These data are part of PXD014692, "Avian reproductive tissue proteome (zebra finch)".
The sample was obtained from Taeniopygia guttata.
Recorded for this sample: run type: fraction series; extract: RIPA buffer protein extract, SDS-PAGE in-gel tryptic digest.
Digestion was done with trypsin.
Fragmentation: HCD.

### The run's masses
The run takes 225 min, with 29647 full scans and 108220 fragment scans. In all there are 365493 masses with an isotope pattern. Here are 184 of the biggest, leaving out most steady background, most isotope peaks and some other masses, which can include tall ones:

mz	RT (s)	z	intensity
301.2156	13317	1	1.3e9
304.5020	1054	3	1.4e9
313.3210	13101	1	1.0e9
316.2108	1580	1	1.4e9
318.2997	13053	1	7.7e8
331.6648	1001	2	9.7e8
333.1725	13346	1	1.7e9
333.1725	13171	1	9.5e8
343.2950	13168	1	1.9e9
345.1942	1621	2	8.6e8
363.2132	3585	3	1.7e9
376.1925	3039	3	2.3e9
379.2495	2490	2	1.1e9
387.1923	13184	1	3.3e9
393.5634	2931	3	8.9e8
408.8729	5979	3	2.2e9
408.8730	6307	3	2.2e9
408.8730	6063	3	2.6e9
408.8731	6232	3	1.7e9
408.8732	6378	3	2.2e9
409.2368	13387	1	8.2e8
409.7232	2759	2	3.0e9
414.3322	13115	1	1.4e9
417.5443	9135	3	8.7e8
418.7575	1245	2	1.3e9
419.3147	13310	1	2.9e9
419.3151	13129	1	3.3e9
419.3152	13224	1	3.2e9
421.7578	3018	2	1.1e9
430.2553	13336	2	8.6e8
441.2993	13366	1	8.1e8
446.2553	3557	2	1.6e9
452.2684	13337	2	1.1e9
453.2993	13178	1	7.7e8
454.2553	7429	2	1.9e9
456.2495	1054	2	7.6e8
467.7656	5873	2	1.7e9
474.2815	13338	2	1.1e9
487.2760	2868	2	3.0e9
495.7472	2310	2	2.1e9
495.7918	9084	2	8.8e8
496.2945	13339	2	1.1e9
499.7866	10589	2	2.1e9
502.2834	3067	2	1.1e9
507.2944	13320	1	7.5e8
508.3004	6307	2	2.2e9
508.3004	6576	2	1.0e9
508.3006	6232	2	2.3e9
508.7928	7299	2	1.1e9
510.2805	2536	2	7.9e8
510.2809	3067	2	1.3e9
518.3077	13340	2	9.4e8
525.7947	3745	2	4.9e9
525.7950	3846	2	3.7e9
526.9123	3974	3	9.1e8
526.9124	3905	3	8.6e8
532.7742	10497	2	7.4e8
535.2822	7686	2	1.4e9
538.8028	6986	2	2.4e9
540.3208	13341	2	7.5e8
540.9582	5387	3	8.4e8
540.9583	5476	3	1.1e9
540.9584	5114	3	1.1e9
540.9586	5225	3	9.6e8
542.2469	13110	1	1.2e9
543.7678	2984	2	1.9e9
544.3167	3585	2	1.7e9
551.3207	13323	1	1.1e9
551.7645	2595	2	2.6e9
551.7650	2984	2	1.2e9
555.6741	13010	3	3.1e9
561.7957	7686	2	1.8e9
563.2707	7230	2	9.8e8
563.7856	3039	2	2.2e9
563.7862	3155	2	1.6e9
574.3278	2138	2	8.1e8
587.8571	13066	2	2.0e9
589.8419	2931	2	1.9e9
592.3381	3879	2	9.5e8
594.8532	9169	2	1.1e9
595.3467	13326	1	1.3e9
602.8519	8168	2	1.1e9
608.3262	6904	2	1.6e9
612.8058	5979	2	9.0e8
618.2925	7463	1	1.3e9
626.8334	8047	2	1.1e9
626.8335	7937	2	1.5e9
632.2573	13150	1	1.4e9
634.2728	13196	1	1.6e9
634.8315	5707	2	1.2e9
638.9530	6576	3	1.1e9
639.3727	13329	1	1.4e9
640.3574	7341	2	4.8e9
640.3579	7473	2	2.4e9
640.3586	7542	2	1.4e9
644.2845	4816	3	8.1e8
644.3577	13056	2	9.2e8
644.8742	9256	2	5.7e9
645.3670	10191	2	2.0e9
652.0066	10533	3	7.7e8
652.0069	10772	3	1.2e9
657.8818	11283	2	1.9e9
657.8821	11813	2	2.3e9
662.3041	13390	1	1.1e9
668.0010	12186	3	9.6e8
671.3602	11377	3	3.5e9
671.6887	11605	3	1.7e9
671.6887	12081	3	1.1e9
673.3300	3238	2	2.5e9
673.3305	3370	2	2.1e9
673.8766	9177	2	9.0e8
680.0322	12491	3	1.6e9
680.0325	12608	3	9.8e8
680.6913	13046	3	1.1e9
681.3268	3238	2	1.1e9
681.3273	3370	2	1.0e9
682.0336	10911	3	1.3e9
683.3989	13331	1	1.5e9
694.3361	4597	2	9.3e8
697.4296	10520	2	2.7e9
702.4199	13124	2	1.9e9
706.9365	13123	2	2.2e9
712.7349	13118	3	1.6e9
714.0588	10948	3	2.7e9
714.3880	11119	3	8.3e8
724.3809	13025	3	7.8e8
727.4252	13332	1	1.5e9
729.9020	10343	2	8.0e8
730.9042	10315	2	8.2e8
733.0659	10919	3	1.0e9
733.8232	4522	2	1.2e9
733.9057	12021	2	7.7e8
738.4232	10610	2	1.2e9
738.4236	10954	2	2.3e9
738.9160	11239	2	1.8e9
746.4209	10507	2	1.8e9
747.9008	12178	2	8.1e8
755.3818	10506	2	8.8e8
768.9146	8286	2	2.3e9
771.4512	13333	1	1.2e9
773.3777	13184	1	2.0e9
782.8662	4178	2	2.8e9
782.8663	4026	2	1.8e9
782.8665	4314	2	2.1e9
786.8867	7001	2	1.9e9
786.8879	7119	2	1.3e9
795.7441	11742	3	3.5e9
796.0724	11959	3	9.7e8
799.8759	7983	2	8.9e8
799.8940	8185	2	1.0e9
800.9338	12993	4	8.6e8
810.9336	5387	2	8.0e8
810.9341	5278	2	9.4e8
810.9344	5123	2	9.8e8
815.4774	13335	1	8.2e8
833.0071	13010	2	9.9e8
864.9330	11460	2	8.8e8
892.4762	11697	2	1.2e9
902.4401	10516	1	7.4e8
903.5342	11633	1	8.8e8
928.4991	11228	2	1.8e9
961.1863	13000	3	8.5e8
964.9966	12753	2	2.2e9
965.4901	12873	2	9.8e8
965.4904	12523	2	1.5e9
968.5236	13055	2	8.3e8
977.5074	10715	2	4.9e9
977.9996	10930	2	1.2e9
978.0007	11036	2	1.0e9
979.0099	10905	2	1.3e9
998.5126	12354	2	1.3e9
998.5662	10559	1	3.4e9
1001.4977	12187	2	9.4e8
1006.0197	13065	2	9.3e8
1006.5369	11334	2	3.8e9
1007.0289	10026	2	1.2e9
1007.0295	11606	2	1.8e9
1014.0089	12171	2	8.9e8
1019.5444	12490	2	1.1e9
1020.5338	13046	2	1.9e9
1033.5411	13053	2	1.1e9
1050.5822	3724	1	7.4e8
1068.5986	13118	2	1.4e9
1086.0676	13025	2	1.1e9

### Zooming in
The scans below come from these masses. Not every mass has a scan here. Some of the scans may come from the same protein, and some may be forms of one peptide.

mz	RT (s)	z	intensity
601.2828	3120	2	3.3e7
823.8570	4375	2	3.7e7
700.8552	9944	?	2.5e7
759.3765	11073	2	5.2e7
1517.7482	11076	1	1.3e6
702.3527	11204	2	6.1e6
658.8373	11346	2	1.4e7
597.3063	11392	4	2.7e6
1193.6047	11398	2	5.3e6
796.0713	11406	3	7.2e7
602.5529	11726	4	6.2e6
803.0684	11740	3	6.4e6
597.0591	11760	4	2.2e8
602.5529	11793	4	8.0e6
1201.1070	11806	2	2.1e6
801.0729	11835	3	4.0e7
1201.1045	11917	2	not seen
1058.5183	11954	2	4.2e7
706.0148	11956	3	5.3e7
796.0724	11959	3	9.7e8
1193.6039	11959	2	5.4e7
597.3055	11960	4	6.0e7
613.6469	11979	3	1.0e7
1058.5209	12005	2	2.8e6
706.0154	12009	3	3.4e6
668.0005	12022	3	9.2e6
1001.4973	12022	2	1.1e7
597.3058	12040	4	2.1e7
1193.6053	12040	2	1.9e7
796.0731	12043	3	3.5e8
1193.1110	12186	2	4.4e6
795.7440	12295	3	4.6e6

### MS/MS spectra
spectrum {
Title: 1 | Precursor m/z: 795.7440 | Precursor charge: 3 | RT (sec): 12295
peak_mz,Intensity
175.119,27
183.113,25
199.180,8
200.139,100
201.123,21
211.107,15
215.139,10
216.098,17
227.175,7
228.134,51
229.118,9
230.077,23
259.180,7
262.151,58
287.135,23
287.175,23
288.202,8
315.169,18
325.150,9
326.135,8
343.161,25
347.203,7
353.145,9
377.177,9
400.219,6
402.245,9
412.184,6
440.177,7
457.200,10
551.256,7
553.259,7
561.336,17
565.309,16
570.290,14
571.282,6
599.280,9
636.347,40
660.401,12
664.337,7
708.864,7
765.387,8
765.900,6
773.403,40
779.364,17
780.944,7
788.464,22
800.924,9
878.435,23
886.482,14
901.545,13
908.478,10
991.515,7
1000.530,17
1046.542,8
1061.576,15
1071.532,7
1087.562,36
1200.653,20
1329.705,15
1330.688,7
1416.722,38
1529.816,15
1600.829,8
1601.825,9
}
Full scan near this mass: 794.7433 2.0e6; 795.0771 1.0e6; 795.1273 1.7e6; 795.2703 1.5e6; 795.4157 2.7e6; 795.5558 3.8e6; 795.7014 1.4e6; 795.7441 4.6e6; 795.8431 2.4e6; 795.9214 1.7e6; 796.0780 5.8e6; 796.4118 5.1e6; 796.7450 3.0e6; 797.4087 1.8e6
Peaks accounted for: 175.119 y1, 288.202 y2, 402.245 y3, 565.309 y4, 636.347 y5, 773.403 y6, 886.482 y7, 1000.530 y8, 1087.562 y9, 1200.653 y10, 1416.722 y12, 708.864 y12²⁺, 1529.816 y13, 1600.829 y14, 800.924 y14²⁺, 908.478 y16²⁺, 228.134 b2, 343.161 b3, 457.200 b4, 570.290 b5, 211.107 b2-NH3, 325.150 b3-H2O, 326.135 b3-NH3, 440.177 b4-NH3, 553.259 b5-NH3, 200.139 a2, 315.169 a3, 183.113 int(LS-H2O), 201.123 int(LS), 216.098 int(SQ), 229.118 int(LD), 230.077 int(DN), 287.135 int(SQA), 400.219 int(LSQA), 1601.825 y14 13C
Sequences that fit:
  NLDNLSQALSELSNLHAYNLR | almost certain, 99%
Protein: Hemoglobin alpha, subunit D (HBAD, B5FXM1) (or a close relative)

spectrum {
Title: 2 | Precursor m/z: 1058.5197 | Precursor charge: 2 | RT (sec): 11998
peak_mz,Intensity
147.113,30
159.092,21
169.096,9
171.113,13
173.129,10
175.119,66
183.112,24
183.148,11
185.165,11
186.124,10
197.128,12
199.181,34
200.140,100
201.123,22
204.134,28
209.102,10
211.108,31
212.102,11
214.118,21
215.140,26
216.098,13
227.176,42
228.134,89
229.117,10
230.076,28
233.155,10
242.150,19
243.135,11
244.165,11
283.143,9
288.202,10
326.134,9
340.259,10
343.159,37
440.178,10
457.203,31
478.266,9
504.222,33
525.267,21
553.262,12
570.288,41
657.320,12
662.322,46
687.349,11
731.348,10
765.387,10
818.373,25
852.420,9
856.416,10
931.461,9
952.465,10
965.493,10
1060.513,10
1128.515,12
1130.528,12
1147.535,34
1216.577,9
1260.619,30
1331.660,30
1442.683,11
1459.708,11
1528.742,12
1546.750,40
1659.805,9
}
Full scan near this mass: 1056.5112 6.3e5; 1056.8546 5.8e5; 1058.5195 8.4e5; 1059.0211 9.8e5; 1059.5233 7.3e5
Compared with scan 1, this peptide measures about 269.19 Da lighter. Shared peaks include scan 1's b2, b3, b4 and b5. Moved by the same mass: that scan's y6 to 504.222 (y4 here), y8 to 731.348 (y6 here), y9 to 818.373 (y7 here), y10 to 931.461 (y8 here), y12 to 1147.535 (y10 here).
Peaks accounted for: 504.222 y4, 731.348 y6, 818.373 y7, 931.461 y8, 1060.513 y9, 1147.535 y10, 1260.619 y11, 1331.660 y12, 1459.708 y13, 1546.750 y14, 228.134 b2, 343.159 b3, 457.203 b4, 570.288 b5, 657.320 b6, 856.416 b8, 1442.683 y13-NH3, 1528.742 y14-H2O, 211.108 b2-NH3, 326.134 b3-NH3, 440.178 b4-NH3, 553.262 b5-NH3, 952.465 b9-NH3, 200.140 a2, 173.129 int(LS-CO), 183.112 int(LS-H2O), 201.123 int(LS), 209.102 int(HA), 215.140 int(EL-CO), 216.098 int(SQ), 229.117 int(LD), 230.076 int(DN), 243.135 int(EL)
Sequences that fit:
  NLDNLSQALSELSNLHAYN | almost certain, 99%
Protein: Hemoglobin alpha, subunit D (HBAD, B5FXM1) (or a close relative)

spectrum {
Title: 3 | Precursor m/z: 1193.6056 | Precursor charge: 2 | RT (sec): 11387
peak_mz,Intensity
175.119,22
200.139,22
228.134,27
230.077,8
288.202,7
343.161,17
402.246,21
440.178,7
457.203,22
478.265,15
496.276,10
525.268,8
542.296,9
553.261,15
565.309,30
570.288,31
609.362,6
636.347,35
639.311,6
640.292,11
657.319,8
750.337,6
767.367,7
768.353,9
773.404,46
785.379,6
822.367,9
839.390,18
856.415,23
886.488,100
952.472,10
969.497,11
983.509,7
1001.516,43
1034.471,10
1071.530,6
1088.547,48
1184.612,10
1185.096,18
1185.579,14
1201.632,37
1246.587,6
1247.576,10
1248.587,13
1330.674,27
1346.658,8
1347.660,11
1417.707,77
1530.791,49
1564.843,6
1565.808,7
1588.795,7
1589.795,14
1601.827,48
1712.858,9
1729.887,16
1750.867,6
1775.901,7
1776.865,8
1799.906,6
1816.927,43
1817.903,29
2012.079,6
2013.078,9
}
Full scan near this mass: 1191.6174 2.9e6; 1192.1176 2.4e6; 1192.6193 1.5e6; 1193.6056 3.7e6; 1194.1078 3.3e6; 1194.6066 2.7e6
Against scan 1, this peptide measures about 0.99 Da heavier. Recurring here: that scan's b5, y1, y2, y3, y4, y5, y6 and y7. Moved by the same mass: that scan's y8 to 1001.516, y9 to 1088.547, y10 to 1201.632, y12 to 1417.707, y13 to 1530.791.
Peaks accounted for: 175.119 y1, 288.202 y2, 402.246 y3, 565.309 y4, 636.347 y5, 773.404 y6, 886.488 y7, 1001.516 y8, 1088.547 y9, 1201.632 y10, 1330.674 y11, 1417.707 y12, 1530.791 y13, 1601.827 y14, 1729.887 y15, 1816.927 y16, 228.134 b2, 343.161 b3, 457.203 b4, 570.288 b5, 657.319 b6, 785.379 b7, 856.415 b8, 969.497 b9, 1185.579 b11, 1750.867 b16, 1071.530 y9-NH3, 1712.858 y15-NH3, 1799.906 y16-NH3, 440.178 b4-NH3, 553.261 b5-NH3, 639.311 b6-H2O, 640.292 b6-NH3, 767.367 b7-H2O, 768.353 b7-NH3, 839.390 b8-NH3, 952.472 b9-NH3, 200.139 a2, 542.296 a5, 1185.096 parent-NH3²⁺, 230.077 int(DN)
Sequences that fit:
  NLDNLSQALSELSN[Deamidated]LHAYNLR | almost certain, 99%
Protein: Hemoglobin alpha, subunit D (HBAD, B5FXM1) (or a close relative)

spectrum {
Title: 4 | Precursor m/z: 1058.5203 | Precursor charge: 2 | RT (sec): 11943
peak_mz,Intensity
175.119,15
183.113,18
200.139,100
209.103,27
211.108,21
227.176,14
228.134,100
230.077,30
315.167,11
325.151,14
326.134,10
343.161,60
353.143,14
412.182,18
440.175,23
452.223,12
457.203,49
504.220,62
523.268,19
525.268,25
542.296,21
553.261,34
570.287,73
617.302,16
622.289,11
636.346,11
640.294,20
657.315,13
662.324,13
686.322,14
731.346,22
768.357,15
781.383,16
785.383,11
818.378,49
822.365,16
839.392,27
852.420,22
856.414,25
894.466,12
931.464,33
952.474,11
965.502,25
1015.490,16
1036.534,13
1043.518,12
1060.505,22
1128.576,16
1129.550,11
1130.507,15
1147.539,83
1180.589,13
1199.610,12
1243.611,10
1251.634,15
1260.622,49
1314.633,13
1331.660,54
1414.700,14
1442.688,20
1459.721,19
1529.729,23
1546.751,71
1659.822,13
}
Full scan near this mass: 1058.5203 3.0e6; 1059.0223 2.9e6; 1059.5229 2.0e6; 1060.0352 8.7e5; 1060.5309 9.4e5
The same precursor as scan 2. Shared peaks include that scan's y7, y8, y9, y10, y11, y12, y13 and y14.
Peaks accounted for: 504.220 y4, 617.302 y5, 731.346 y6, 818.378 y7, 931.464 y8, 1060.505 y9, 1147.539 y10, 1260.622 y11, 1331.660 y12, 1459.721 y13, 1546.751 y14, 1659.822 y15, 228.134 b2, 343.161 b3, 457.203 b4, 570.287 b5, 657.315 b6, 785.383 b7, 856.414 b8, 1130.507 y10-NH3, 1314.633 y12-NH3, 1442.688 y13-NH3, 1529.729 y14-NH3, 211.108 b2-NH3, 325.151 b3-H2O, 326.134 b3-NH3, 440.175 b4-NH3, 553.261 b5-NH3, 640.294 b6-NH3, 768.357 b7-NH3, 839.392 b8-NH3, 952.474 b9-NH3, 200.139 a2, 315.167 a3, 542.296 a5, 209.103 int(HA), 230.077 int(DN), 452.223 int(SNLH)
Sequences that fit:
  NLDNLSQALSELSNLHAYN | almost certain, 99%
Protein: Hemoglobin alpha, subunit D (HBAD, B5FXM1) (or a close relative)

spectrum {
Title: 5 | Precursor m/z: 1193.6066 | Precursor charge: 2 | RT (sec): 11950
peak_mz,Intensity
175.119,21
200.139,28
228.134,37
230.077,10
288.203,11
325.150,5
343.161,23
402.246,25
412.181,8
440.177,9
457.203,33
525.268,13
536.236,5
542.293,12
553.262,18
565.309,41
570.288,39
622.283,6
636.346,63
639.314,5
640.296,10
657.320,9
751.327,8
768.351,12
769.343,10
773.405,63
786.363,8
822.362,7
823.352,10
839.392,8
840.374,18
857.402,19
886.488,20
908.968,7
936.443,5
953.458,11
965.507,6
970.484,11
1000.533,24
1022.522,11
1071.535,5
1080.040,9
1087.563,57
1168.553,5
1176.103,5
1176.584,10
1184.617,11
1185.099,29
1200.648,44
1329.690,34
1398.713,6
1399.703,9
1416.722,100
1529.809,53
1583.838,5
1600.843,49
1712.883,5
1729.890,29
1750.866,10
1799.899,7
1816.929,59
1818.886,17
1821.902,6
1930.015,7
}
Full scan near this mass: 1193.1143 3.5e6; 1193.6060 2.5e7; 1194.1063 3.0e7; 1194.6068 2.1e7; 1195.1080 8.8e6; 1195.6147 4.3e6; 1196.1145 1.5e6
The same precursor as scan 3, but 9 min later. A modification may sit on another residue here, which would move the fragments between the two sites. The peaks in common include that scan's y2, y3, y4, y5, y6, y7, y15 and y16.
Peaks accounted for: 175.119 y1, 288.203 y2, 402.246 y3, 565.309 y4, 636.346 y5, 773.405 y6, 886.488 y7, 1000.533 y8, 1087.563 y9, 1200.648 y10, 1329.690 y11, 1416.722 y12, 1529.809 y13, 1600.843 y14, 1729.890 y15, 1816.929 y16, 908.968 y16²⁺, 1930.015 y17, 965.507 y17²⁺, 1022.522 y18²⁺, 1080.040 y19²⁺, 228.134 b2, 343.161 b3, 457.203 b4, 570.288 b5, 657.320 b6, 786.363 b7, 857.402 b8, 970.484 b9, 1750.866 b16, 1821.902 b17, 1398.713 y12-H2O, 1399.703 y12-NH3, 1799.899 y16-NH3, 1071.535 y19-NH3²⁺, 325.150 b3-H2O, 440.177 b4-NH3, 553.262 b5-NH3, 639.314 b6-H2O, 640.296 b6-NH3, 768.351 b7-H2O, 769.343 b7-NH3, 839.392 b8-H2O, 840.374 b8-NH3, 953.458 b9-NH3, 1168.553 b11-H2O, 200.139 a2, 542.293 a5, 1185.099 parent-NH3²⁺, 230.077 int(DN)
Sequences that fit:
  NLDNLSQ[Deamidated]ALSELSNLHAYNLR | almost certain, 99%
Protein: Hemoglobin alpha, subunit D (HBAD, B5FXM1) (or a close relative)

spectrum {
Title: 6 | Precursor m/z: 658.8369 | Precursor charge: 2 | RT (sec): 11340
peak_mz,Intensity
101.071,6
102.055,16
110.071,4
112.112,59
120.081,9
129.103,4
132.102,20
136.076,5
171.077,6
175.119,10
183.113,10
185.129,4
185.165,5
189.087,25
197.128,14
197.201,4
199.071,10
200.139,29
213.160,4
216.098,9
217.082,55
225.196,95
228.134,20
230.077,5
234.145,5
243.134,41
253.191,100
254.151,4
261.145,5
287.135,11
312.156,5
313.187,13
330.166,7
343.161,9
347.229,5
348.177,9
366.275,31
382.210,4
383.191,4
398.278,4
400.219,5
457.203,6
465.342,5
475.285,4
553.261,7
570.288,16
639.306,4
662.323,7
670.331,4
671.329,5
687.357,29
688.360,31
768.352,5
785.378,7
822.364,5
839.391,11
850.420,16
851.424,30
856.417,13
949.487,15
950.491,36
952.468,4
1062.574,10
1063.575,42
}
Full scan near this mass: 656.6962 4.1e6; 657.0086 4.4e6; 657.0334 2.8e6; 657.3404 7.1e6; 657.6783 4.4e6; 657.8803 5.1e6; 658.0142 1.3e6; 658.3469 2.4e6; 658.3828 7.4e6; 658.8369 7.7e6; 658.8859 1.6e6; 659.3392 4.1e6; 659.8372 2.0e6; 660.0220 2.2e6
Against scan 2, this peptide measures about 799.37 Da lighter. Recurring here: scan 2's b2, b3, b4, b5 and b8. Shifted by that mass: that scan's y9 to 261.145 (y2 here), y10 to 348.177 (y3 here).
Peaks accounted for: 132.102 y1, 261.145 y2, 348.177 y3, 228.134 b2, 343.161 b3, 457.203 b4, 570.288 b5, 785.378 b7, 856.417 b8, 243.134 y2-H2O, 330.166 y3-H2O, 553.261 b5-NH3, 639.306 b6-H2O, 768.352 b7-NH3, 839.391 b8-NH3, 952.468 b9-NH3, 200.139 a2, 287.135 int(SQA), 313.187 int(QAL), 400.219 int(LSQA), 101.071 immonium Q, 102.055 immonium E
Sequences that fit:
  NLDNLSQALSEL | almost certain, 99%
Protein: Hemoglobin alpha, subunit D (HBAD, B5FXM1) (or a close relative)

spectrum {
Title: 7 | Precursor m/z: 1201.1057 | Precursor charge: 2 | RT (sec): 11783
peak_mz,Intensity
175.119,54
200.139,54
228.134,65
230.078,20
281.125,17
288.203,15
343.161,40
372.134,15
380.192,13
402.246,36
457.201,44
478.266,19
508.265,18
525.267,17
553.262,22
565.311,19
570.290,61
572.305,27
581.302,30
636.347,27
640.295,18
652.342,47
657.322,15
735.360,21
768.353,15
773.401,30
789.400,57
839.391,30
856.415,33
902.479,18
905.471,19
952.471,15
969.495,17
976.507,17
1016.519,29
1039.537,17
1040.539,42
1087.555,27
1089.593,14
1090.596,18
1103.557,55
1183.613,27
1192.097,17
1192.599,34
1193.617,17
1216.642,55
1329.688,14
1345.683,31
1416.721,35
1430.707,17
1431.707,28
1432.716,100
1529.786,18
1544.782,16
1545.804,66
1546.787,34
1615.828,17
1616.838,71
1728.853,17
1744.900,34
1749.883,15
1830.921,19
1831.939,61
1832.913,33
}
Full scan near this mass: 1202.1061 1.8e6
Against scan 1, this peptide measures about 15.99 Da heavier. Shared peaks include scan 1's b3, b4, b5, y1, y2, y3, y4 and y5. Shifted by that mass: that scan's y6 to 789.400, y7 to 902.479, y8 to 1016.519, y9 to 1103.557, y10 to 1216.642.
Peaks accounted for: 175.119 y1, 288.203 y2, 402.246 y3, 565.311 y4, 636.347 y5, 789.400 y6, 902.479 y7, 1016.519 y8, 1103.557 y9, 1216.642 y10, 1345.683 y11, 1432.716 y12, 1545.804 y13, 773.401 y13²⁺, 1616.838 y14, 1744.900 y15, 1831.939 y16, 1087.555 y19²⁺, 228.134 b2, 343.161 b3, 457.201 b4, 570.290 b5, 657.322 b6, 856.415 b8, 969.495 b9, 553.262 b5-NH3, 640.295 b6-NH3, 768.353 b7-NH3, 839.391 b8-NH3, 952.471 b9-NH3, 200.139 a2, 1192.097 parent-H2O²⁺, 1192.599 parent-NH3²⁺, 230.078 int(DN)
Sequences that fit:
  NLDNLSQALSELSNLH[Oxidation]AYNLR | more likely than not, 65%
  none of these | less likely, 35%
Protein: Hemoglobin alpha, subunit D (HBAD, B5FXM1) (or a close relative), if the peptide is right

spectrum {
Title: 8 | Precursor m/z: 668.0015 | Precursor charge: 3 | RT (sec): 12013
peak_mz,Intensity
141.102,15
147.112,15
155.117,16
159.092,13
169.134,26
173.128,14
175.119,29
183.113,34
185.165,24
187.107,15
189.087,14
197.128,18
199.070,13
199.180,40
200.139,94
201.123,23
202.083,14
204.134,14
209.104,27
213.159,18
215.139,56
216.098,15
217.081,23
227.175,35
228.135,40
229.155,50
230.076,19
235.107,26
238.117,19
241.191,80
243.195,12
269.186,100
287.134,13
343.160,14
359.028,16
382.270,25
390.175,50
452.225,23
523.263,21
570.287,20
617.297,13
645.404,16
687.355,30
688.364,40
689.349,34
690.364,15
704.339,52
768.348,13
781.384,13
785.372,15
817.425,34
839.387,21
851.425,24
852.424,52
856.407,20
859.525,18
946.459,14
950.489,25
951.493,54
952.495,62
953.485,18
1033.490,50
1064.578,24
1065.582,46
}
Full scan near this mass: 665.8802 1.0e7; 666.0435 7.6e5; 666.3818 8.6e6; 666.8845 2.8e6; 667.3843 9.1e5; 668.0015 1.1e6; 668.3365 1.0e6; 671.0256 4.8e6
Compared with scan 2, the neutral mass is about 114.04 Da lighter. Shared peaks include that scan's b2, b3, b5 and b8. Shifted by that mass: scan 2's y4 to 390.175 (y3 here), y6 to 617.297 (y5 here), y7 to 704.339 (y6 here), y8 to 817.425 (y7 here), y9 to 946.459 (y8 here).
Peaks accounted for: 390.175 y3, 617.297 y5, 704.339 y6, 817.425 y7, 946.459 y8, 1033.490 y9, 228.135 b2, 343.160 b3, 570.287 b5, 785.372 b7, 856.407 b8, 235.107 y2-H2O, 768.348 b7-NH3, 839.387 b8-NH3, 951.493 b9-H2O, 200.139 a2, 287.134 int(SQA), 452.225 int(SNLH), 952.495 b9-H2O 13C
Sequences that fit:
  NLDNLSQALSELSNLHAY | almost certain, 99%
Protein: Hemoglobin alpha, subunit D (HBAD, B5FXM1) (or a close relative)

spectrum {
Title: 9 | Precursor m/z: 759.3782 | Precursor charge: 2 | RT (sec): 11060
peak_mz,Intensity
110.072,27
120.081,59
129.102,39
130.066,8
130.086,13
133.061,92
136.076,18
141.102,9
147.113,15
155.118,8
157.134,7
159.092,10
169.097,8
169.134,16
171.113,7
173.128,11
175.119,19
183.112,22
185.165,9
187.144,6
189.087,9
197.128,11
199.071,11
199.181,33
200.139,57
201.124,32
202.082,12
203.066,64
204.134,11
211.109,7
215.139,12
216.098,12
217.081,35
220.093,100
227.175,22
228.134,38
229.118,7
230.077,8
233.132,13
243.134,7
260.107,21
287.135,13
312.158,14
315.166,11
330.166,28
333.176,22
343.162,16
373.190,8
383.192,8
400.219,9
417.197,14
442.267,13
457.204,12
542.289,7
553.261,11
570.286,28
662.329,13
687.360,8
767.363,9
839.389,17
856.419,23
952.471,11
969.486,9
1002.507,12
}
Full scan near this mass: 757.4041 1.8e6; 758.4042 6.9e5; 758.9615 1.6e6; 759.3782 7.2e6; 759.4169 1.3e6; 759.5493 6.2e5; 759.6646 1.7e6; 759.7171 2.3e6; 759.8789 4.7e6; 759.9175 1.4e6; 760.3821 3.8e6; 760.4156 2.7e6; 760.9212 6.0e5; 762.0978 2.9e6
Against scan 6, this peptide measures about 201.08 Da heavier. Shared peaks include that scan's b2, b3, b4, b5 and b8. Moved by the same mass: scan 6's y1 to 333.176 (y3 here).
Peaks accounted for: 133.061 y1, 220.093 y2, 333.176 y3, 662.329 y6, 228.134 b2, 343.162 b3, 457.204 b4, 570.286 b5, 856.419 b8, 969.486 b9, 202.082 y2-H2O, 203.066 y2-NH3, 211.109 b2-NH3, 553.261 b5-NH3, 767.363 b7-H2O, 839.389 b8-NH3, 952.471 b9-NH3, 200.139 a2, 315.166 a3, 542.289 a5, 173.128 int(LS-CO), 183.112 int(LS-H2O), 189.087 int(SE-CO), 199.071 int(SE-H2O), 201.124 int(LS), 215.139 int(EL-CO), 216.098 int(SQ), 217.081 int(SE), 229.118 int(LD), 230.077 int(DN), 243.134 int(EL), 287.135 int(SQA), 312.158 int(LSE-H2O), 330.166 int(LSE), 400.219 int(LSQA), 417.197 int(SELS)
Sequences that fit:
  NLDNLSQALSELSN | almost certain, 99%
Protein: Hemoglobin alpha, subunit D (HBAD, B5FXM1) (or a close relative)

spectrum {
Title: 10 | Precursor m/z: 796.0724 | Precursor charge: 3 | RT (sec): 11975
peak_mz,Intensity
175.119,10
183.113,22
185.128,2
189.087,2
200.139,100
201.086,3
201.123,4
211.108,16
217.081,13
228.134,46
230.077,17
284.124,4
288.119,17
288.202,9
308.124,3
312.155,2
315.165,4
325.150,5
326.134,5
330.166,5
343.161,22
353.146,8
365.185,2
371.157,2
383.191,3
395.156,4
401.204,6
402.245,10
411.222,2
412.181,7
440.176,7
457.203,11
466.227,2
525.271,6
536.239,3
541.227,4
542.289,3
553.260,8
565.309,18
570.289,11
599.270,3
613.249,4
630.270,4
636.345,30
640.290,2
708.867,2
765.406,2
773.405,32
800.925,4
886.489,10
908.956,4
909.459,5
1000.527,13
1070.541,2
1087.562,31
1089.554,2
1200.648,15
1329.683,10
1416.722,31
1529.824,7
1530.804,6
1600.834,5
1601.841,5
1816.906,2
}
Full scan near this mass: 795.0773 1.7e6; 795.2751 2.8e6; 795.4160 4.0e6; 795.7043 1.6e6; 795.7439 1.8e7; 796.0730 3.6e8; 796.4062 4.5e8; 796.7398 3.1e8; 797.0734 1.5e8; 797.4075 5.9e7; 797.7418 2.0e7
The same neutral mass as scan 3, at another charge, but 10 min later. A modification may sit on another residue here, which would move the fragments between the two sites. Shared peaks include scan 3's y1, y2, y3, y4, y5, y6, y7 and y16.
Peaks accounted for: 175.119 y1, 288.202 y2, 402.245 y3, 565.309 y4, 636.345 y5, 773.405 y6, 886.489 y7, 1000.527 y8, 1087.562 y9, 1200.648 y10, 1329.683 y11, 1416.722 y12, 708.867 y12²⁺, 765.406 y13²⁺, 1600.834 y14, 800.925 y14²⁺, 1816.906 y16, 908.956 y16²⁺, 228.134 b2, 343.161 b3, 457.203 b4, 570.289 b5, 1070.541 y9-NH3, 211.108 b2-NH3, 325.150 b3-H2O, 326.134 b3-NH3, 440.176 b4-NH3, 553.260 b5-NH3, 640.290 b6-NH3, 200.139 a2, 315.165 a3, 542.289 a5, 183.113 int(LS-H2O), 185.128 int(AL), 189.087 int(SQ[Deamidated]-CO), 201.086 int(Q[Deamidated]A), 201.123 int(LS), 217.081 int(SQ[Deamidated]), 230.077 int(DN), 288.119 int(SQ[Deamidated]A), 312.155 int(LSQ[Deamidated]-H2O), 330.166 int(LSQ[Deamidated]), 401.204 int(LSQ[Deamidated]A), 909.459 y16²⁺ 13C, 1601.841 y14 13C
Sequences that fit:
  NLDNLSQ[Deamidated]ALSELSNLHAYNLR | highly likely, 90%
  NLDNLSQALSELSNLHAYNLR isolated at M+1 | less likely, 5%
Either deamidation, or the instrument picked a heavier isotope.
Protein: Hemoglobin alpha, subunit D (HBAD, B5FXM1) (or a close relative)

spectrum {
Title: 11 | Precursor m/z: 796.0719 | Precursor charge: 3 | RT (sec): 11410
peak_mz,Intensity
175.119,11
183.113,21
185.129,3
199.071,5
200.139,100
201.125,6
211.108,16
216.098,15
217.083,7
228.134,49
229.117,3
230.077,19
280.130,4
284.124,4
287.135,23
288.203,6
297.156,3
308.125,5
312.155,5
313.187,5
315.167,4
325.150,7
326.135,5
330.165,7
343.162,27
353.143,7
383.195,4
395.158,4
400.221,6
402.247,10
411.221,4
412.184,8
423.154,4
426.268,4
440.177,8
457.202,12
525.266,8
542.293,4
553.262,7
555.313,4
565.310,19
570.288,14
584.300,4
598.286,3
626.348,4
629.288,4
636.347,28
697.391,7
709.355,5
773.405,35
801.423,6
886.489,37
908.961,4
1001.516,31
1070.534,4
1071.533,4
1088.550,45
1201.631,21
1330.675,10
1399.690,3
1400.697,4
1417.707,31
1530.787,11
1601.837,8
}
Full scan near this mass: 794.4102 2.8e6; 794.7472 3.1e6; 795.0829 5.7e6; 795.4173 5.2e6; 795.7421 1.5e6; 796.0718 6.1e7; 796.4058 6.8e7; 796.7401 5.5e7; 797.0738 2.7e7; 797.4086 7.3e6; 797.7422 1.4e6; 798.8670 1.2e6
Same precursor as scan 10, but 9 min earlier. A modification may sit on another residue here, which would move the fragments between the two sites. Recurring here: that scan's y1, y2, y3, y4, y5, y6, y7 and y16²⁺.
Peaks accounted for: 175.119 y1, 288.203 y2, 402.247 y3, 565.310 y4, 636.347 y5, 773.405 y6, 886.489 y7, 1001.516 y8, 1088.550 y9, 1201.631 y10, 1330.675 y11, 1417.707 y12, 709.355 y12²⁺, 1530.787 y13, 1601.837 y14, 801.423 y14²⁺, 908.961 y16²⁺, 228.134 b2, 343.162 b3, 457.202 b4, 570.288 b5, 1070.534 y9-H2O, 1399.690 y12-H2O, 211.108 b2-NH3, 325.150 b3-H2O, 326.135 b3-NH3, 440.177 b4-NH3, 553.262 b5-NH3, 200.139 a2, 315.167 a3, 542.293 a5, 183.113 int(LS-H2O), 185.129 int(AL), 199.071 int(SE-H2O), 201.125 int(LS), 216.098 int(SQ), 217.083 int(SE), 229.117 int(LD), 230.077 int(DN), 287.135 int(SQA), 312.155 int(LSE-H2O), 313.187 int(QAL), 330.165 int(LSE), 400.221 int(LSQA), 1071.533 y9-H2O 13C, 1400.697 y12-H2O 13C
Sequences that fit:
  NLDNLSQALSELSN[Deamidated]LHAYNLR | almost certain, 99%
Protein: Hemoglobin alpha, subunit D (HBAD, B5FXM1) (or a close relative)

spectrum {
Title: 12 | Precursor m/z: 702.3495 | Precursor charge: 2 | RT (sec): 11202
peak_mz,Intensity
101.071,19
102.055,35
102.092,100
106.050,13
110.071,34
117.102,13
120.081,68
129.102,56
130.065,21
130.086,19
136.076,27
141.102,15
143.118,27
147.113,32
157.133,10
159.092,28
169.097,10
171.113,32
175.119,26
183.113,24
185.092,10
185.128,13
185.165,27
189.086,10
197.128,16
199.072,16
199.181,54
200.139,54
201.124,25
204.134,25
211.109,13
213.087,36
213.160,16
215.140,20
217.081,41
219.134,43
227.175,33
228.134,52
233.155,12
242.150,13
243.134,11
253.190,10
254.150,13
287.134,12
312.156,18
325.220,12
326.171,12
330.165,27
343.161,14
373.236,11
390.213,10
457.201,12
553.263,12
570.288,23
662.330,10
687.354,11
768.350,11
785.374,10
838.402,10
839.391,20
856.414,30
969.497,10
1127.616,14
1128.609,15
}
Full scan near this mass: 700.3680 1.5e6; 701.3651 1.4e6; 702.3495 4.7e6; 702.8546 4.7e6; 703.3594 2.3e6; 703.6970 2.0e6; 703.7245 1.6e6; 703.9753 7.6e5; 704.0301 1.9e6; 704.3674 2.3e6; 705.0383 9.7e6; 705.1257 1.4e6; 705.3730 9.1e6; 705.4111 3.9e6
Relative to scan 6, this peptide measures about 87.03 Da heavier. Recurring here: that scan's b2, b3, b4, b5, b7 and b8. Moved by the same mass: scan 6's y1 to 219.134 (y2 here).
Peaks accounted for: 106.050 y1, 219.134 y2, 228.134 b2, 343.161 b3, 457.201 b4, 570.288 b5, 785.374 b7, 856.414 b8, 969.497 b9, 201.124 y2-H2O, 330.165 y3-H2O, 211.109 b2-NH3, 553.263 b5-NH3, 768.350 b7-NH3, 838.402 b8-H2O, 839.391 b8-NH3, 200.139 a2, 287.134 int(SQA), 101.071 immonium Q, 102.055 immonium E
Sequences that fit:
  NLDNLSQALSELS | almost certain, 99%
Protein: Hemoglobin alpha, subunit D (HBAD, B5FXM1) (or a close relative)

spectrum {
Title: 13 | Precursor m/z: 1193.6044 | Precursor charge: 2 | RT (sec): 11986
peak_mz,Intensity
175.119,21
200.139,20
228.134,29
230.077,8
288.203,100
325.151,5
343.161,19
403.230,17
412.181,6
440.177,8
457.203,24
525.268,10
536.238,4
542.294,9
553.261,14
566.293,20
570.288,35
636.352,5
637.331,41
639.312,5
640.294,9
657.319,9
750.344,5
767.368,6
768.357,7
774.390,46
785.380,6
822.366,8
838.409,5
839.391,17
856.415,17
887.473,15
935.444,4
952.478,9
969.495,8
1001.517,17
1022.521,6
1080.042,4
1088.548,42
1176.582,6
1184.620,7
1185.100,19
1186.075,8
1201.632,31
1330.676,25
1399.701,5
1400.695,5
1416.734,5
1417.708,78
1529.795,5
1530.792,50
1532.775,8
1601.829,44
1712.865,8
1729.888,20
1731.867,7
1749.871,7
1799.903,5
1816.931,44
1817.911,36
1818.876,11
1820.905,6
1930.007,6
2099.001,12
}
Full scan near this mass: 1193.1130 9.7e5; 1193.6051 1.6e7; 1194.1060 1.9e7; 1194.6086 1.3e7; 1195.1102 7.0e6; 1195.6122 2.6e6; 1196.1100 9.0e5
Same neutral mass as scan 11, in a different charge state, but 10 min later. A modification may sit on another residue here, which would move the fragments between the two sites. The peaks in common include that scan's y2, y8, y9, y10, y11, y12, y13 and y14.
Peaks accounted for: 175.119 y1, 288.203 y2, 403.230 y3, 566.293 y4, 637.331 y5, 774.390 y6, 887.473 y7, 1001.517 y8, 1088.548 y9, 1201.632 y10, 1330.676 y11, 1417.708 y12, 1530.792 y13, 1601.829 y14, 1729.888 y15, 1816.931 y16, 1930.007 y17, 1022.521 y18²⁺, 1080.042 y19²⁺, 228.134 b2, 343.161 b3, 457.203 b4, 570.288 b5, 657.319 b6, 785.380 b7, 856.415 b8, 969.495 b9, 1749.871 b16, 1820.905 b17, 2099.001 b19, 1399.701 y12-H2O, 1712.865 y15-NH3, 1799.903 y16-NH3, 325.151 b3-H2O, 440.177 b4-NH3, 553.261 b5-NH3, 639.312 b6-H2O, 640.294 b6-NH3, 767.368 b7-H2O, 768.357 b7-NH3, 838.409 b8-H2O, 839.391 b8-NH3, 952.478 b9-NH3, 1731.867 b16-H2O, 200.139 a2, 542.294 a5, 1185.100 parent-NH3²⁺, 230.077 int(DN), 1400.695 y12-H2O 13C
Sequences that fit:
  NLDNLSQALSELSNLHAYN[Deamidated]LR | almost certain, 99%
Protein: Hemoglobin alpha, subunit D (HBAD, B5FXM1) (or a close relative)

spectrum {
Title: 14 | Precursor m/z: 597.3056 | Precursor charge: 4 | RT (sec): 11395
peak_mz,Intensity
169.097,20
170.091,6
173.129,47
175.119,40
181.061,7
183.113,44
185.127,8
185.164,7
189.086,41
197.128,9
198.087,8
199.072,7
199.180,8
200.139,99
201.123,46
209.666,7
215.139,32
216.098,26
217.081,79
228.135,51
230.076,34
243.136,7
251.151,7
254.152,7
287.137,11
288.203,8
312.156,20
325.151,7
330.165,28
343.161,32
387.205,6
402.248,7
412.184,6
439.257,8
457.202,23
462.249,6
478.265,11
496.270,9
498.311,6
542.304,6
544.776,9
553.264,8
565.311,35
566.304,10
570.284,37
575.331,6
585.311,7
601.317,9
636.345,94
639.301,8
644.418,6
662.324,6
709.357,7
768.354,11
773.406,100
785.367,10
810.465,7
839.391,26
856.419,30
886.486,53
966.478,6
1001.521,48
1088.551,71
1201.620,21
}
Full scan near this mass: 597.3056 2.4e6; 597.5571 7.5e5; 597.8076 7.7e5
The same neutral mass as scan 11, in a different charge state and at about the same time. Shared peaks include that scan's y4, y5, y6, y7, y8, y9, y10 and y12²⁺.
Peaks accounted for: 175.119 y1, 288.203 y2, 402.248 y3, 565.311 y4, 636.345 y5, 773.406 y6, 387.205 y6²⁺, 886.486 y7, 1001.521 y8, 1088.551 y9, 544.776 y9²⁺, 1201.620 y10, 601.317 y10²⁺, 709.357 y12²⁺, 228.135 b2, 343.161 b3, 457.202 b4, 570.284 b5, 785.367 b7, 856.419 b8, 325.151 b3-H2O, 553.264 b5-NH3, 639.301 b6-H2O, 768.354 b7-NH3, 839.391 b8-NH3, 200.139 a2, 173.129 int(LS-CO), 183.113 int(LS-H2O), 185.127 int(AL), 189.086 int(SE-CO), 198.087 int(SQ-H2O), 199.072 int(SE-H2O), 201.123 int(LS), 215.139 int(EL-CO), 216.098 int(SQ), 217.081 int(SE), 230.076 int(DN), 243.136 int(EL), 251.151 int(LH), 287.137 int(SQA), 312.156 int(LSE-H2O), 330.165 int(LSE)
Sequences that fit:
  NLDNLSQALSELSN[Deamidated]LHAYNLR | almost certain, 99%
Protein: Hemoglobin alpha, subunit D (HBAD, B5FXM1) (or a close relative)

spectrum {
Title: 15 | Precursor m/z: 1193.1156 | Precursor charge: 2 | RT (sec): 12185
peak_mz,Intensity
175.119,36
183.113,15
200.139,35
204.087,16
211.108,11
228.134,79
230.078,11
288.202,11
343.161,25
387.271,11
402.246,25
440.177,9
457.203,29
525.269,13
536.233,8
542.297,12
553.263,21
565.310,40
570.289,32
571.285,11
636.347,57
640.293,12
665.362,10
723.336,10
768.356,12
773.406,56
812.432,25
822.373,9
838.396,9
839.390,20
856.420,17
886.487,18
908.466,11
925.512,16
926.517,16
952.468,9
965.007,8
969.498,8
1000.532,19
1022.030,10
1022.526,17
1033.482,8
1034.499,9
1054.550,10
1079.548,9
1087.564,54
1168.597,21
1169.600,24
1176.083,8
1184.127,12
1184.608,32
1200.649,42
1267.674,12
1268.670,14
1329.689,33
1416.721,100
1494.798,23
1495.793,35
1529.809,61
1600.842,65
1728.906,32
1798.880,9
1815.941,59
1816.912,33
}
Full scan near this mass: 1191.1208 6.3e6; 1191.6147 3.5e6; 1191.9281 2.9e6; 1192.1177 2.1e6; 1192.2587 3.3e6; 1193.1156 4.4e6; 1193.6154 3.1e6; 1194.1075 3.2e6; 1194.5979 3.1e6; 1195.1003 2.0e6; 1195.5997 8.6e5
Same neutral mass as scan 1, in a different charge state, but 2 min earlier. Shared peaks include scan 1's y7, y8, y9, y10, y12, y13, y14 and y16²⁺.
Peaks accounted for: 175.119 y1, 288.202 y2, 402.246 y3, 565.310 y4, 636.347 y5, 773.406 y6, 886.487 y7, 1000.532 y8, 1087.564 y9, 1200.649 y10, 1329.689 y11, 1416.721 y12, 1529.809 y13, 1600.842 y14, 1728.906 y15, 1815.941 y16, 908.466 y16²⁺, 965.007 y17²⁺, 1022.030 y18²⁺, 1079.548 y19²⁺, 228.134 b2, 343.161 b3, 457.203 b4, 570.289 b5, 856.420 b8, 969.498 b9, 211.108 b2-NH3, 440.177 b4-NH3, 553.263 b5-NH3, 640.293 b6-NH3, 768.356 b7-NH3, 839.390 b8-NH3, 952.468 b9-NH3, 200.139 a2, 542.297 a5, 1184.608 parent-NH3²⁺, 230.078 int(DN), 1022.526 y18²⁺ 13C
Sequences that fit:
  NLDNLSQALSELSNLHAYNLR | almost certain, 99%
Protein: Hemoglobin alpha, subunit D (HBAD, B5FXM1) (or a close relative)

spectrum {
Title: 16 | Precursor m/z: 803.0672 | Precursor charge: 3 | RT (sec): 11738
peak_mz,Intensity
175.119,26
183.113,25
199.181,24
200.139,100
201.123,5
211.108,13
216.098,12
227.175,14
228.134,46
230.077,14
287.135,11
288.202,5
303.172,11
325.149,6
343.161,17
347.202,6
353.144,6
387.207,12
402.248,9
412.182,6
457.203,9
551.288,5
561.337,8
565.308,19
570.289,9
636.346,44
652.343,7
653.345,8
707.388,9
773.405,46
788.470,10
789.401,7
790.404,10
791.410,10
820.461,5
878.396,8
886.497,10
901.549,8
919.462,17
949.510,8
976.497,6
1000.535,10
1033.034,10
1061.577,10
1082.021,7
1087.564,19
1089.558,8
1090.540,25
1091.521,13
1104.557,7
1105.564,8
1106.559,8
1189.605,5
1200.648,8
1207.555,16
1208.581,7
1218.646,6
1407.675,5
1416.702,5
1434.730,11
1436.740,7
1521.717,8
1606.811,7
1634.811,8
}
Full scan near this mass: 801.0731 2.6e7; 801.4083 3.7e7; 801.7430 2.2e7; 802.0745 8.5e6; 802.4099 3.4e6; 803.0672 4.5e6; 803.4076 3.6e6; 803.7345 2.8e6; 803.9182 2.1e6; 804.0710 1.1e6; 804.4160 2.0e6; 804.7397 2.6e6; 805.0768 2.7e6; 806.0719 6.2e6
Peaks accounted for: nothing assigned
Sequences that fit: none found

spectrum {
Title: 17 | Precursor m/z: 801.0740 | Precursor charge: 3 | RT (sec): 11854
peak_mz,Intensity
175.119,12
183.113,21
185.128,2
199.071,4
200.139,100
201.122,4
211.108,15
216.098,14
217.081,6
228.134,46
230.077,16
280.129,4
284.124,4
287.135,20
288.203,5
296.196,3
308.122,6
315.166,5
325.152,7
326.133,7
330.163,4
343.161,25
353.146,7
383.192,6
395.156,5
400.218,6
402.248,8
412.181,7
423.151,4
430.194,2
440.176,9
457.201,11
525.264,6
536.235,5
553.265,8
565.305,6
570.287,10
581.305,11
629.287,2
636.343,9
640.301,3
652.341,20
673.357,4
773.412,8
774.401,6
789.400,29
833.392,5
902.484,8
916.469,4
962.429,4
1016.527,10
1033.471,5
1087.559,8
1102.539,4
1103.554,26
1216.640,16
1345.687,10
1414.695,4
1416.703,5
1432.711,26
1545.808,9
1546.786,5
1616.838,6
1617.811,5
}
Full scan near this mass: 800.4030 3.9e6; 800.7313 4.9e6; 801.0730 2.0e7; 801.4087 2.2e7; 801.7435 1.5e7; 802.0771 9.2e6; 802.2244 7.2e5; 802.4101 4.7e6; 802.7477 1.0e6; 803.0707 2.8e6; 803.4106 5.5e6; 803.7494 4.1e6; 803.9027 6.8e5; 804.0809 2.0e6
Against scan 15, this peptide measures about 15.98 Da heavier. The peaks in common include scan 15's b3, b4, b5, y1, y2, y3, y4 and y5. Shifted by that mass: that scan's y6 to 789.400, y7 to 902.484, y8 to 1016.527, y9 to 1103.554, y10 to 1216.640.
Peaks accounted for: 175.119 y1, 288.203 y2, 402.248 y3, 565.305 y4, 636.343 y5, 789.400 y6, 902.484 y7, 1016.527 y8, 1103.554 y9, 1216.640 y10, 1345.687 y11, 673.357 y11²⁺, 1432.711 y12, 1545.808 y13, 773.412 y13²⁺, 1616.838 y14, 916.469 y16²⁺, 1087.559 y19²⁺, 228.134 b2, 343.161 b3, 457.201 b4, 570.287 b5, 1414.695 y12-H2O, 211.108 b2-NH3, 325.152 b3-H2O, 326.133 b3-NH3, 440.176 b4-NH3, 553.265 b5-NH3, 640.301 b6-NH3, 200.139 a2, 315.166 a3, 183.113 int(LS-H2O), 185.128 int(AL), 199.071 int(SE-H2O), 201.122 int(LS), 216.098 int(SQ), 217.081 int(SE), 230.077 int(DN), 287.135 int(SQA), 330.163 int(LSE), 400.218 int(LSQA), 430.194 int(DNLS)
Sequences that fit:
  NLDNLSQALSELSNLH[Oxidation]AYNLR | more likely than not, 65%
  none of these | less likely, 35%
Protein: Hemoglobin alpha, subunit D (HBAD, B5FXM1) (or a close relative), if the peptide is right

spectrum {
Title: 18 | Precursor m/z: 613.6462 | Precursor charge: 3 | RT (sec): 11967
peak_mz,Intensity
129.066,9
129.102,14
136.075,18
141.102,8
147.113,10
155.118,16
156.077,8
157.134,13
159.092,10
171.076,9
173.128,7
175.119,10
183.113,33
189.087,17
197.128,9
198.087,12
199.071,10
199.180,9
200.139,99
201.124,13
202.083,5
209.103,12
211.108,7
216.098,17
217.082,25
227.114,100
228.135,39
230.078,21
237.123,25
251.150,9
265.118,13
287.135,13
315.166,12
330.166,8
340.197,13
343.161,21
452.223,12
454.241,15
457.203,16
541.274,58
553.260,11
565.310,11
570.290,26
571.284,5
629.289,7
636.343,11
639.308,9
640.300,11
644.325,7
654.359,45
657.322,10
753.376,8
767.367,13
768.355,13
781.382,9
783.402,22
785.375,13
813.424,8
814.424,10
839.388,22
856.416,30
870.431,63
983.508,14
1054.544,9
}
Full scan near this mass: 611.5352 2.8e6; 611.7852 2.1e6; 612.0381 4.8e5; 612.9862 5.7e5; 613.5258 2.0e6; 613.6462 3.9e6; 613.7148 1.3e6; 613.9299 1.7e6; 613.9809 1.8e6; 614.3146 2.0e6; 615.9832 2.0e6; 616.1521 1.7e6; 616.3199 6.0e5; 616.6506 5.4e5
Compared with scan 8, this peptide measures about 163.07 Da lighter. Recurring here: scan 8's b2, b3, b5, b7 and b8. Moved by the same mass: scan 8's y3 to 227.114 (y2 here), y5 to 454.241 (y4 here), y6 to 541.274 (y5 here), y7 to 654.359 (y6 here), y8 to 783.402 (y7 here).
Peaks accounted for: 227.114 y2, 340.197 y3, 454.241 y4, 541.274 y5, 654.359 y6, 783.402 y7, 870.431 y8, 983.508 y9, 1054.544 y10, 228.135 b2, 343.161 b3, 457.203 b4, 570.290 b5, 657.322 b6, 785.375 b7, 856.416 b8, 209.103 y2-H2O, 636.343 y6-H2O, 211.108 b2-NH3, 553.260 b5-NH3, 639.308 b6-H2O, 640.300 b6-NH3, 767.367 b7-H2O, 768.355 b7-NH3, 839.388 b8-NH3, 200.139 a2, 315.166 a3, 173.128 int(LS-CO), 183.113 int(LS-H2O), 189.087 int(SE-CO), 198.087 int(SQ-H2O), 199.071 int(SE-H2O), 201.124 int(LS), 202.083 int(SN), 216.098 int(SQ), 217.082 int(SE), 230.078 int(DN), 251.150 int(LH), 287.135 int(SQA), 330.166 int(LSE), 452.223 int(SNLH)
Sequences that fit:
  NLDNLSQALSELSNLHA | almost certain, 99%
Protein: Hemoglobin alpha, subunit D (HBAD, B5FXM1) (or a close relative)

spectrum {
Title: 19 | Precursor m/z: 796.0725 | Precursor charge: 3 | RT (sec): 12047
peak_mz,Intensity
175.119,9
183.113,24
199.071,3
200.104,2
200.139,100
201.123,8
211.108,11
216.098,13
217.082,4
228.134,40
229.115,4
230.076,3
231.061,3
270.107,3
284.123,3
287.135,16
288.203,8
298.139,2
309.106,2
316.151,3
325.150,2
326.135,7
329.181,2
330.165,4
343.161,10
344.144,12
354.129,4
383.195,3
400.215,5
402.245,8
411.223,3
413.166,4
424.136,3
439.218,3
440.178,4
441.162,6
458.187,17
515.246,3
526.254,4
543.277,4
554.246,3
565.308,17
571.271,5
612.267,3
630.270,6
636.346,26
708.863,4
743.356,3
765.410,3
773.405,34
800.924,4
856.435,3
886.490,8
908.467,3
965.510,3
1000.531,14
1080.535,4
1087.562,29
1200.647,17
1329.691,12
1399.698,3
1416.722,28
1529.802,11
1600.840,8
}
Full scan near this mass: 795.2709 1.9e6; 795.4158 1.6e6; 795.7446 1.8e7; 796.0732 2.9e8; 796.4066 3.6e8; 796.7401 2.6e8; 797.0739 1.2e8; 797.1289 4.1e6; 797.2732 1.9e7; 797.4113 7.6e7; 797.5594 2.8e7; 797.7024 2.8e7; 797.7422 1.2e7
The same precursor as scan 10. A modification may sit on another residue here, which would move the fragments between the two sites. Recurring here: scan 10's y9, y10, y11, y12, y12²⁺, y13²⁺, y14 and y14²⁺.
Peaks accounted for: 175.119 y1, 288.203 y2, 402.245 y3, 565.308 y4, 636.346 y5, 773.405 y6, 886.490 y7, 1000.531 y8, 1087.562 y9, 1200.647 y10, 1329.691 y11, 1416.722 y12, 708.863 y12²⁺, 1529.802 y13, 765.410 y13²⁺, 1600.840 y14, 800.924 y14²⁺, 908.467 y16²⁺, 228.134 b2, 343.161 b3, 458.187 b4, 571.271 b5, 1399.698 y12-NH3, 856.435 y15-NH3²⁺, 211.108 b2-NH3, 325.150 b3-H2O, 326.135 b3-NH3, 440.178 b4-H2O, 441.162 b4-NH3, 554.246 b5-NH3, 200.139 a2, 543.277 a5, 183.113 int(LS-H2O), 199.071 int(SE-H2O), 200.104 int(QA), 201.123 int(LS), 216.098 int(SQ), 217.082 int(SE), 231.061 int(DN[Deamidated]), 287.135 int(SQA), 298.139 int(N[Deamidated]LS-H2O), 316.151 int(N[Deamidated]LS), 329.181 int(LSQ), 330.165 int(LSE), 344.144 int(LDN[Deamidated]), 400.215 int(LSQA)
Sequences that fit:
  NLDN[Deamidated]LSQALSELSNLHAYNLR | almost certain, 98%
Protein: Hemoglobin alpha, subunit D (HBAD, B5FXM1) (or a close relative)

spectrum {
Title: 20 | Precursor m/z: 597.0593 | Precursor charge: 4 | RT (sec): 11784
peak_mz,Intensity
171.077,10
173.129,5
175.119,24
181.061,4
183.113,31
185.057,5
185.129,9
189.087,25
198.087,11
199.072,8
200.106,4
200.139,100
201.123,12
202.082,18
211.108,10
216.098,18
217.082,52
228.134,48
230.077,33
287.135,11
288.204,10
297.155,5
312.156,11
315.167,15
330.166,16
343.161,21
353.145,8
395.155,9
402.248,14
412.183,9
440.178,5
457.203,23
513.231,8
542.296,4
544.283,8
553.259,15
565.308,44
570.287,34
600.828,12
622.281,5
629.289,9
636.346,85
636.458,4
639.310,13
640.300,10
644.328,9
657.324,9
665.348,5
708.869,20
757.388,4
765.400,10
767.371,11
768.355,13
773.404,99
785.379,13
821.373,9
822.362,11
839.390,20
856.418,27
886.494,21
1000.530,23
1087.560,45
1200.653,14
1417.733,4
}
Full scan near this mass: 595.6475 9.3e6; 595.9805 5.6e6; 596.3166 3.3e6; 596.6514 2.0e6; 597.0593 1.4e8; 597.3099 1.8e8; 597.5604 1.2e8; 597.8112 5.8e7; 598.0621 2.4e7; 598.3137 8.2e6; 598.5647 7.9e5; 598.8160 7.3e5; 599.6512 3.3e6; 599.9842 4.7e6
The same neutral mass as scan 1, at another charge, but 9 min earlier. Recurring here: scan 1's y4, y5, y6, y7, y8, y9, y10 and y12²⁺.
Peaks accounted for: 175.119 y1, 288.204 y2, 402.248 y3, 565.308 y4, 636.346 y5, 773.404 y6, 886.494 y7, 1000.530 y8, 1087.560 y9, 544.283 y9²⁺, 1200.653 y10, 600.828 y10²⁺, 665.348 y11²⁺, 708.869 y12²⁺, 765.400 y13²⁺, 228.134 b2, 343.161 b3, 457.203 b4, 570.287 b5, 657.324 b6, 785.379 b7, 856.418 b8, 211.108 b2-NH3, 440.178 b4-NH3, 553.259 b5-NH3, 639.310 b6-H2O, 640.300 b6-NH3, 767.371 b7-H2O, 768.355 b7-NH3, 839.390 b8-NH3, 200.139 a2, 315.167 a3, 542.296 a5, 757.388 a7, 173.129 int(LS-CO), 183.113 int(LS-H2O), 185.129 int(AL), 189.087 int(SE-CO), 198.087 int(SQ-H2O), 199.072 int(SE-H2O), 201.123 int(LS), 202.082 int(SN), 216.098 int(SQ), 217.082 int(SE), 230.077 int(DN), 287.135 int(SQA), 312.156 int(LSE-H2O), 330.166 int(LSE)
Sequences that fit:
  NLDNLSQALSELSNLHAYNLR | almost certain, 99%
Protein: Hemoglobin alpha, subunit D (HBAD, B5FXM1) (or a close relative)

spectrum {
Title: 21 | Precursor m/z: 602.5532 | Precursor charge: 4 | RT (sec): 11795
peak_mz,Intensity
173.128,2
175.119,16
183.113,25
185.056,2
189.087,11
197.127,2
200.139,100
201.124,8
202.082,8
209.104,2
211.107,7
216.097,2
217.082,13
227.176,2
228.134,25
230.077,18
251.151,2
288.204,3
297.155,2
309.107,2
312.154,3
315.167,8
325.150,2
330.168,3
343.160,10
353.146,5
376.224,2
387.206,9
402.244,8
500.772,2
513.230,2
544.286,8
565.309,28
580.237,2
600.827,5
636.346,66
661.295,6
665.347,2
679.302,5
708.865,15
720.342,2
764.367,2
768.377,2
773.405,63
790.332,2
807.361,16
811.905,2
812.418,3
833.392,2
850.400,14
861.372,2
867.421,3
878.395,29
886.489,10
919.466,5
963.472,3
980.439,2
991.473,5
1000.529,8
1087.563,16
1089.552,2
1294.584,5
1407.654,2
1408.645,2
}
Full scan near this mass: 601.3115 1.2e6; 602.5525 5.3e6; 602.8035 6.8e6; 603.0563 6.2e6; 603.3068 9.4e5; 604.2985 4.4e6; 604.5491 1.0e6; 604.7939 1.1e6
Peaks accounted for: nothing assigned
Sequences that fit: no reliable match

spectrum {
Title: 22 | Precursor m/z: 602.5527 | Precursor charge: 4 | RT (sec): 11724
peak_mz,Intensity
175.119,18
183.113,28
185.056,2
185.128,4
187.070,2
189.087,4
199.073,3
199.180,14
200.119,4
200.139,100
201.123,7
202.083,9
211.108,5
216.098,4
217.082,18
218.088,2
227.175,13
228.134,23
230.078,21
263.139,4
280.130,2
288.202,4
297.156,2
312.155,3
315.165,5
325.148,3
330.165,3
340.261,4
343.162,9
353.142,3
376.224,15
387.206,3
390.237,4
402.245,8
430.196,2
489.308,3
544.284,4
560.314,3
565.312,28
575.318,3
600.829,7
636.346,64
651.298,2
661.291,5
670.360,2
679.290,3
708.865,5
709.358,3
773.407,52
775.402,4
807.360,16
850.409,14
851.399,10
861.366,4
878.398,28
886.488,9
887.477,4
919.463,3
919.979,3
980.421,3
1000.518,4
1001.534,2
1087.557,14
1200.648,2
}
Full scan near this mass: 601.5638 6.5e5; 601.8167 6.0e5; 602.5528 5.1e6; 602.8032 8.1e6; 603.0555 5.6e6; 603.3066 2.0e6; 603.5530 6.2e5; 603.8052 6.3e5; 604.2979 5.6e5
Peaks accounted for: nothing assigned
Sequences that fit: no peptide assigned

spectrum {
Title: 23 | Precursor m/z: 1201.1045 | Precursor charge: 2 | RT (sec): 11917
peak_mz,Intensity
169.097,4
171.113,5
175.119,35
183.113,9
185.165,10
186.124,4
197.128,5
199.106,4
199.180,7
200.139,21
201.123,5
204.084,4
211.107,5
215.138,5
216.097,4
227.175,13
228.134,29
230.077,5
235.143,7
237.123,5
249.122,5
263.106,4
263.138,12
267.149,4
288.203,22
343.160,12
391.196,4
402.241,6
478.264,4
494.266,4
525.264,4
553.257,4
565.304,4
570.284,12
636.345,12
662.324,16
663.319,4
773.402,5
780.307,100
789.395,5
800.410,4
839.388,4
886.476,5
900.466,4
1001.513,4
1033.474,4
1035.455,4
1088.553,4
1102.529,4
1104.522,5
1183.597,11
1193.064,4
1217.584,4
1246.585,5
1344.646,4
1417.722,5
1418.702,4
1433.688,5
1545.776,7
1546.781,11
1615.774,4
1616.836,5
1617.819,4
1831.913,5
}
Against scan 15, this peptide measures about 15.98 Da heavier. Recurring here: that scan's b2, b3, b5, y1, y2, y3, y4 and y5. Moved by the same mass: scan 15's y6 to 789.395, y13 to 1545.776, y14 to 1616.836, y16 to 1831.913.
Peaks accounted for: 175.119 y1, 288.203 y2, 402.241 y3, 565.304 y4, 636.345 y5, 789.395 y6, 1545.776 y13, 773.402 y13²⁺, 1616.836 y14, 1831.913 y16, 228.134 b2, 343.160 b3, 570.284 b5, 800.410 y14-NH3²⁺, 211.107 b2-NH3, 553.257 b5-NH3, 839.388 b8-NH3, 200.139 a2, 391.196 int(YNL), 1546.781 y13 13C
Sequences that fit:
  NLDNLSQALSELSNLH[Oxidation]AYNLR | more likely than not, 65%
  none of these | less likely, 35%
Protein: Hemoglobin alpha, subunit D (HBAD, B5FXM1) (or a close relative), if the peptide is right

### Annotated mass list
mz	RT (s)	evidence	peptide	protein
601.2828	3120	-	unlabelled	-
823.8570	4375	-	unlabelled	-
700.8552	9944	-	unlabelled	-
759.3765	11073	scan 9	NLDNLSQALSELSN	HBAD (or a close relative)
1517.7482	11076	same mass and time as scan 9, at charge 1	NLDNLSQALSELSN	HBAD (or a close relative)
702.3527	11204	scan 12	NLDNLSQALSELS	HBAD (or a close relative)
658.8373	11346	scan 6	NLDNLSQALSEL	HBAD (or a close relative)
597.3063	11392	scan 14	NLDNLSQALSELSN[Deamidated]LHAYNLR	HBAD (or a close relative)
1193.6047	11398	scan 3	NLDNLSQALSELSN[Deamidated]LHAYNLR	HBAD (or a close relative)
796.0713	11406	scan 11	NLDNLSQALSELSN[Deamidated]LHAYNLR	HBAD (or a close relative)
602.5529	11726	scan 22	unlabelled	-
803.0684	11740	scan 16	unlabelled	-
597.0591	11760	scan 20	NLDNLSQALSELSNLHAYNLR	HBAD (or a close relative)
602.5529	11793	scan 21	unlabelled	-
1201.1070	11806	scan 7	NLDNLSQALSELSNLH[Oxidation]AYNLR (uncertain)	HBAD (or a close relative), if the peptide is right
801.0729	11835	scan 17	NLDNLSQALSELSNLH[Oxidation]AYNLR (uncertain)	HBAD (or a close relative), if the peptide is right
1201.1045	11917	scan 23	NLDNLSQALSELSNLH[Oxidation]AYNLR (uncertain)	HBAD (or a close relative), if the peptide is right
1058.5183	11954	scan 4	NLDNLSQALSELSNLHAYN	HBAD (or a close relative)
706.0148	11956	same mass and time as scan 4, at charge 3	NLDNLSQALSELSNLHAYN	HBAD (or a close relative)
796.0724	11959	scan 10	NLDNLSQ[Deamidated]ALSELSNLHAYNLR	HBAD (or a close relative)
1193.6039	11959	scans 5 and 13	NLDNLSQ[Deamidated]ALSELSNLHAYNLR	HBAD (or a close relative)
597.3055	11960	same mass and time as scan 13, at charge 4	NLDNLSQALSELSNLHAYN[Deamidated]LR	HBAD (or a close relative)
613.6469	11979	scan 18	NLDNLSQALSELSNLHA	HBAD (or a close relative)
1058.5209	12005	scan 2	NLDNLSQALSELSNLHAYN	HBAD (or a close relative)
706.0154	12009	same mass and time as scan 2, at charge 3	NLDNLSQALSELSNLHAYN	HBAD (or a close relative)
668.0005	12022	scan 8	NLDNLSQALSELSNLHAY	HBAD (or a close relative)
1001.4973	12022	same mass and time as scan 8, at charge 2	NLDNLSQALSELSNLHAY	HBAD (or a close relative)
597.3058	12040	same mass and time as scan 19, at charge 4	NLDN[Deamidated]LSQALSELSNLHAYNLR	HBAD (or a close relative)
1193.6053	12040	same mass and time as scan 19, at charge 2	NLDN[Deamidated]LSQALSELSNLHAYNLR	HBAD (or a close relative)
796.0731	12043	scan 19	NLDN[Deamidated]LSQALSELSNLHAYNLR	HBAD (or a close relative)
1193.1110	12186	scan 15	NLDNLSQALSELSNLHAYNLR	HBAD (or a close relative)
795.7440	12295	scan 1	NLDNLSQALSELSNLHAYNLR	HBAD (or a close relative)

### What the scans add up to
- Scans 1, 2, 3, 4, 5, 6, 8, 9, 10, 11, 12, 13, 14, 15, 18, 19 and 20: 7 peptides of Hemoglobin alpha, subunit D (HBAD, B5FXM1). These scans cover residues 72-92 of its 141 residues. Scans 7, 17 and 23 may belong here too.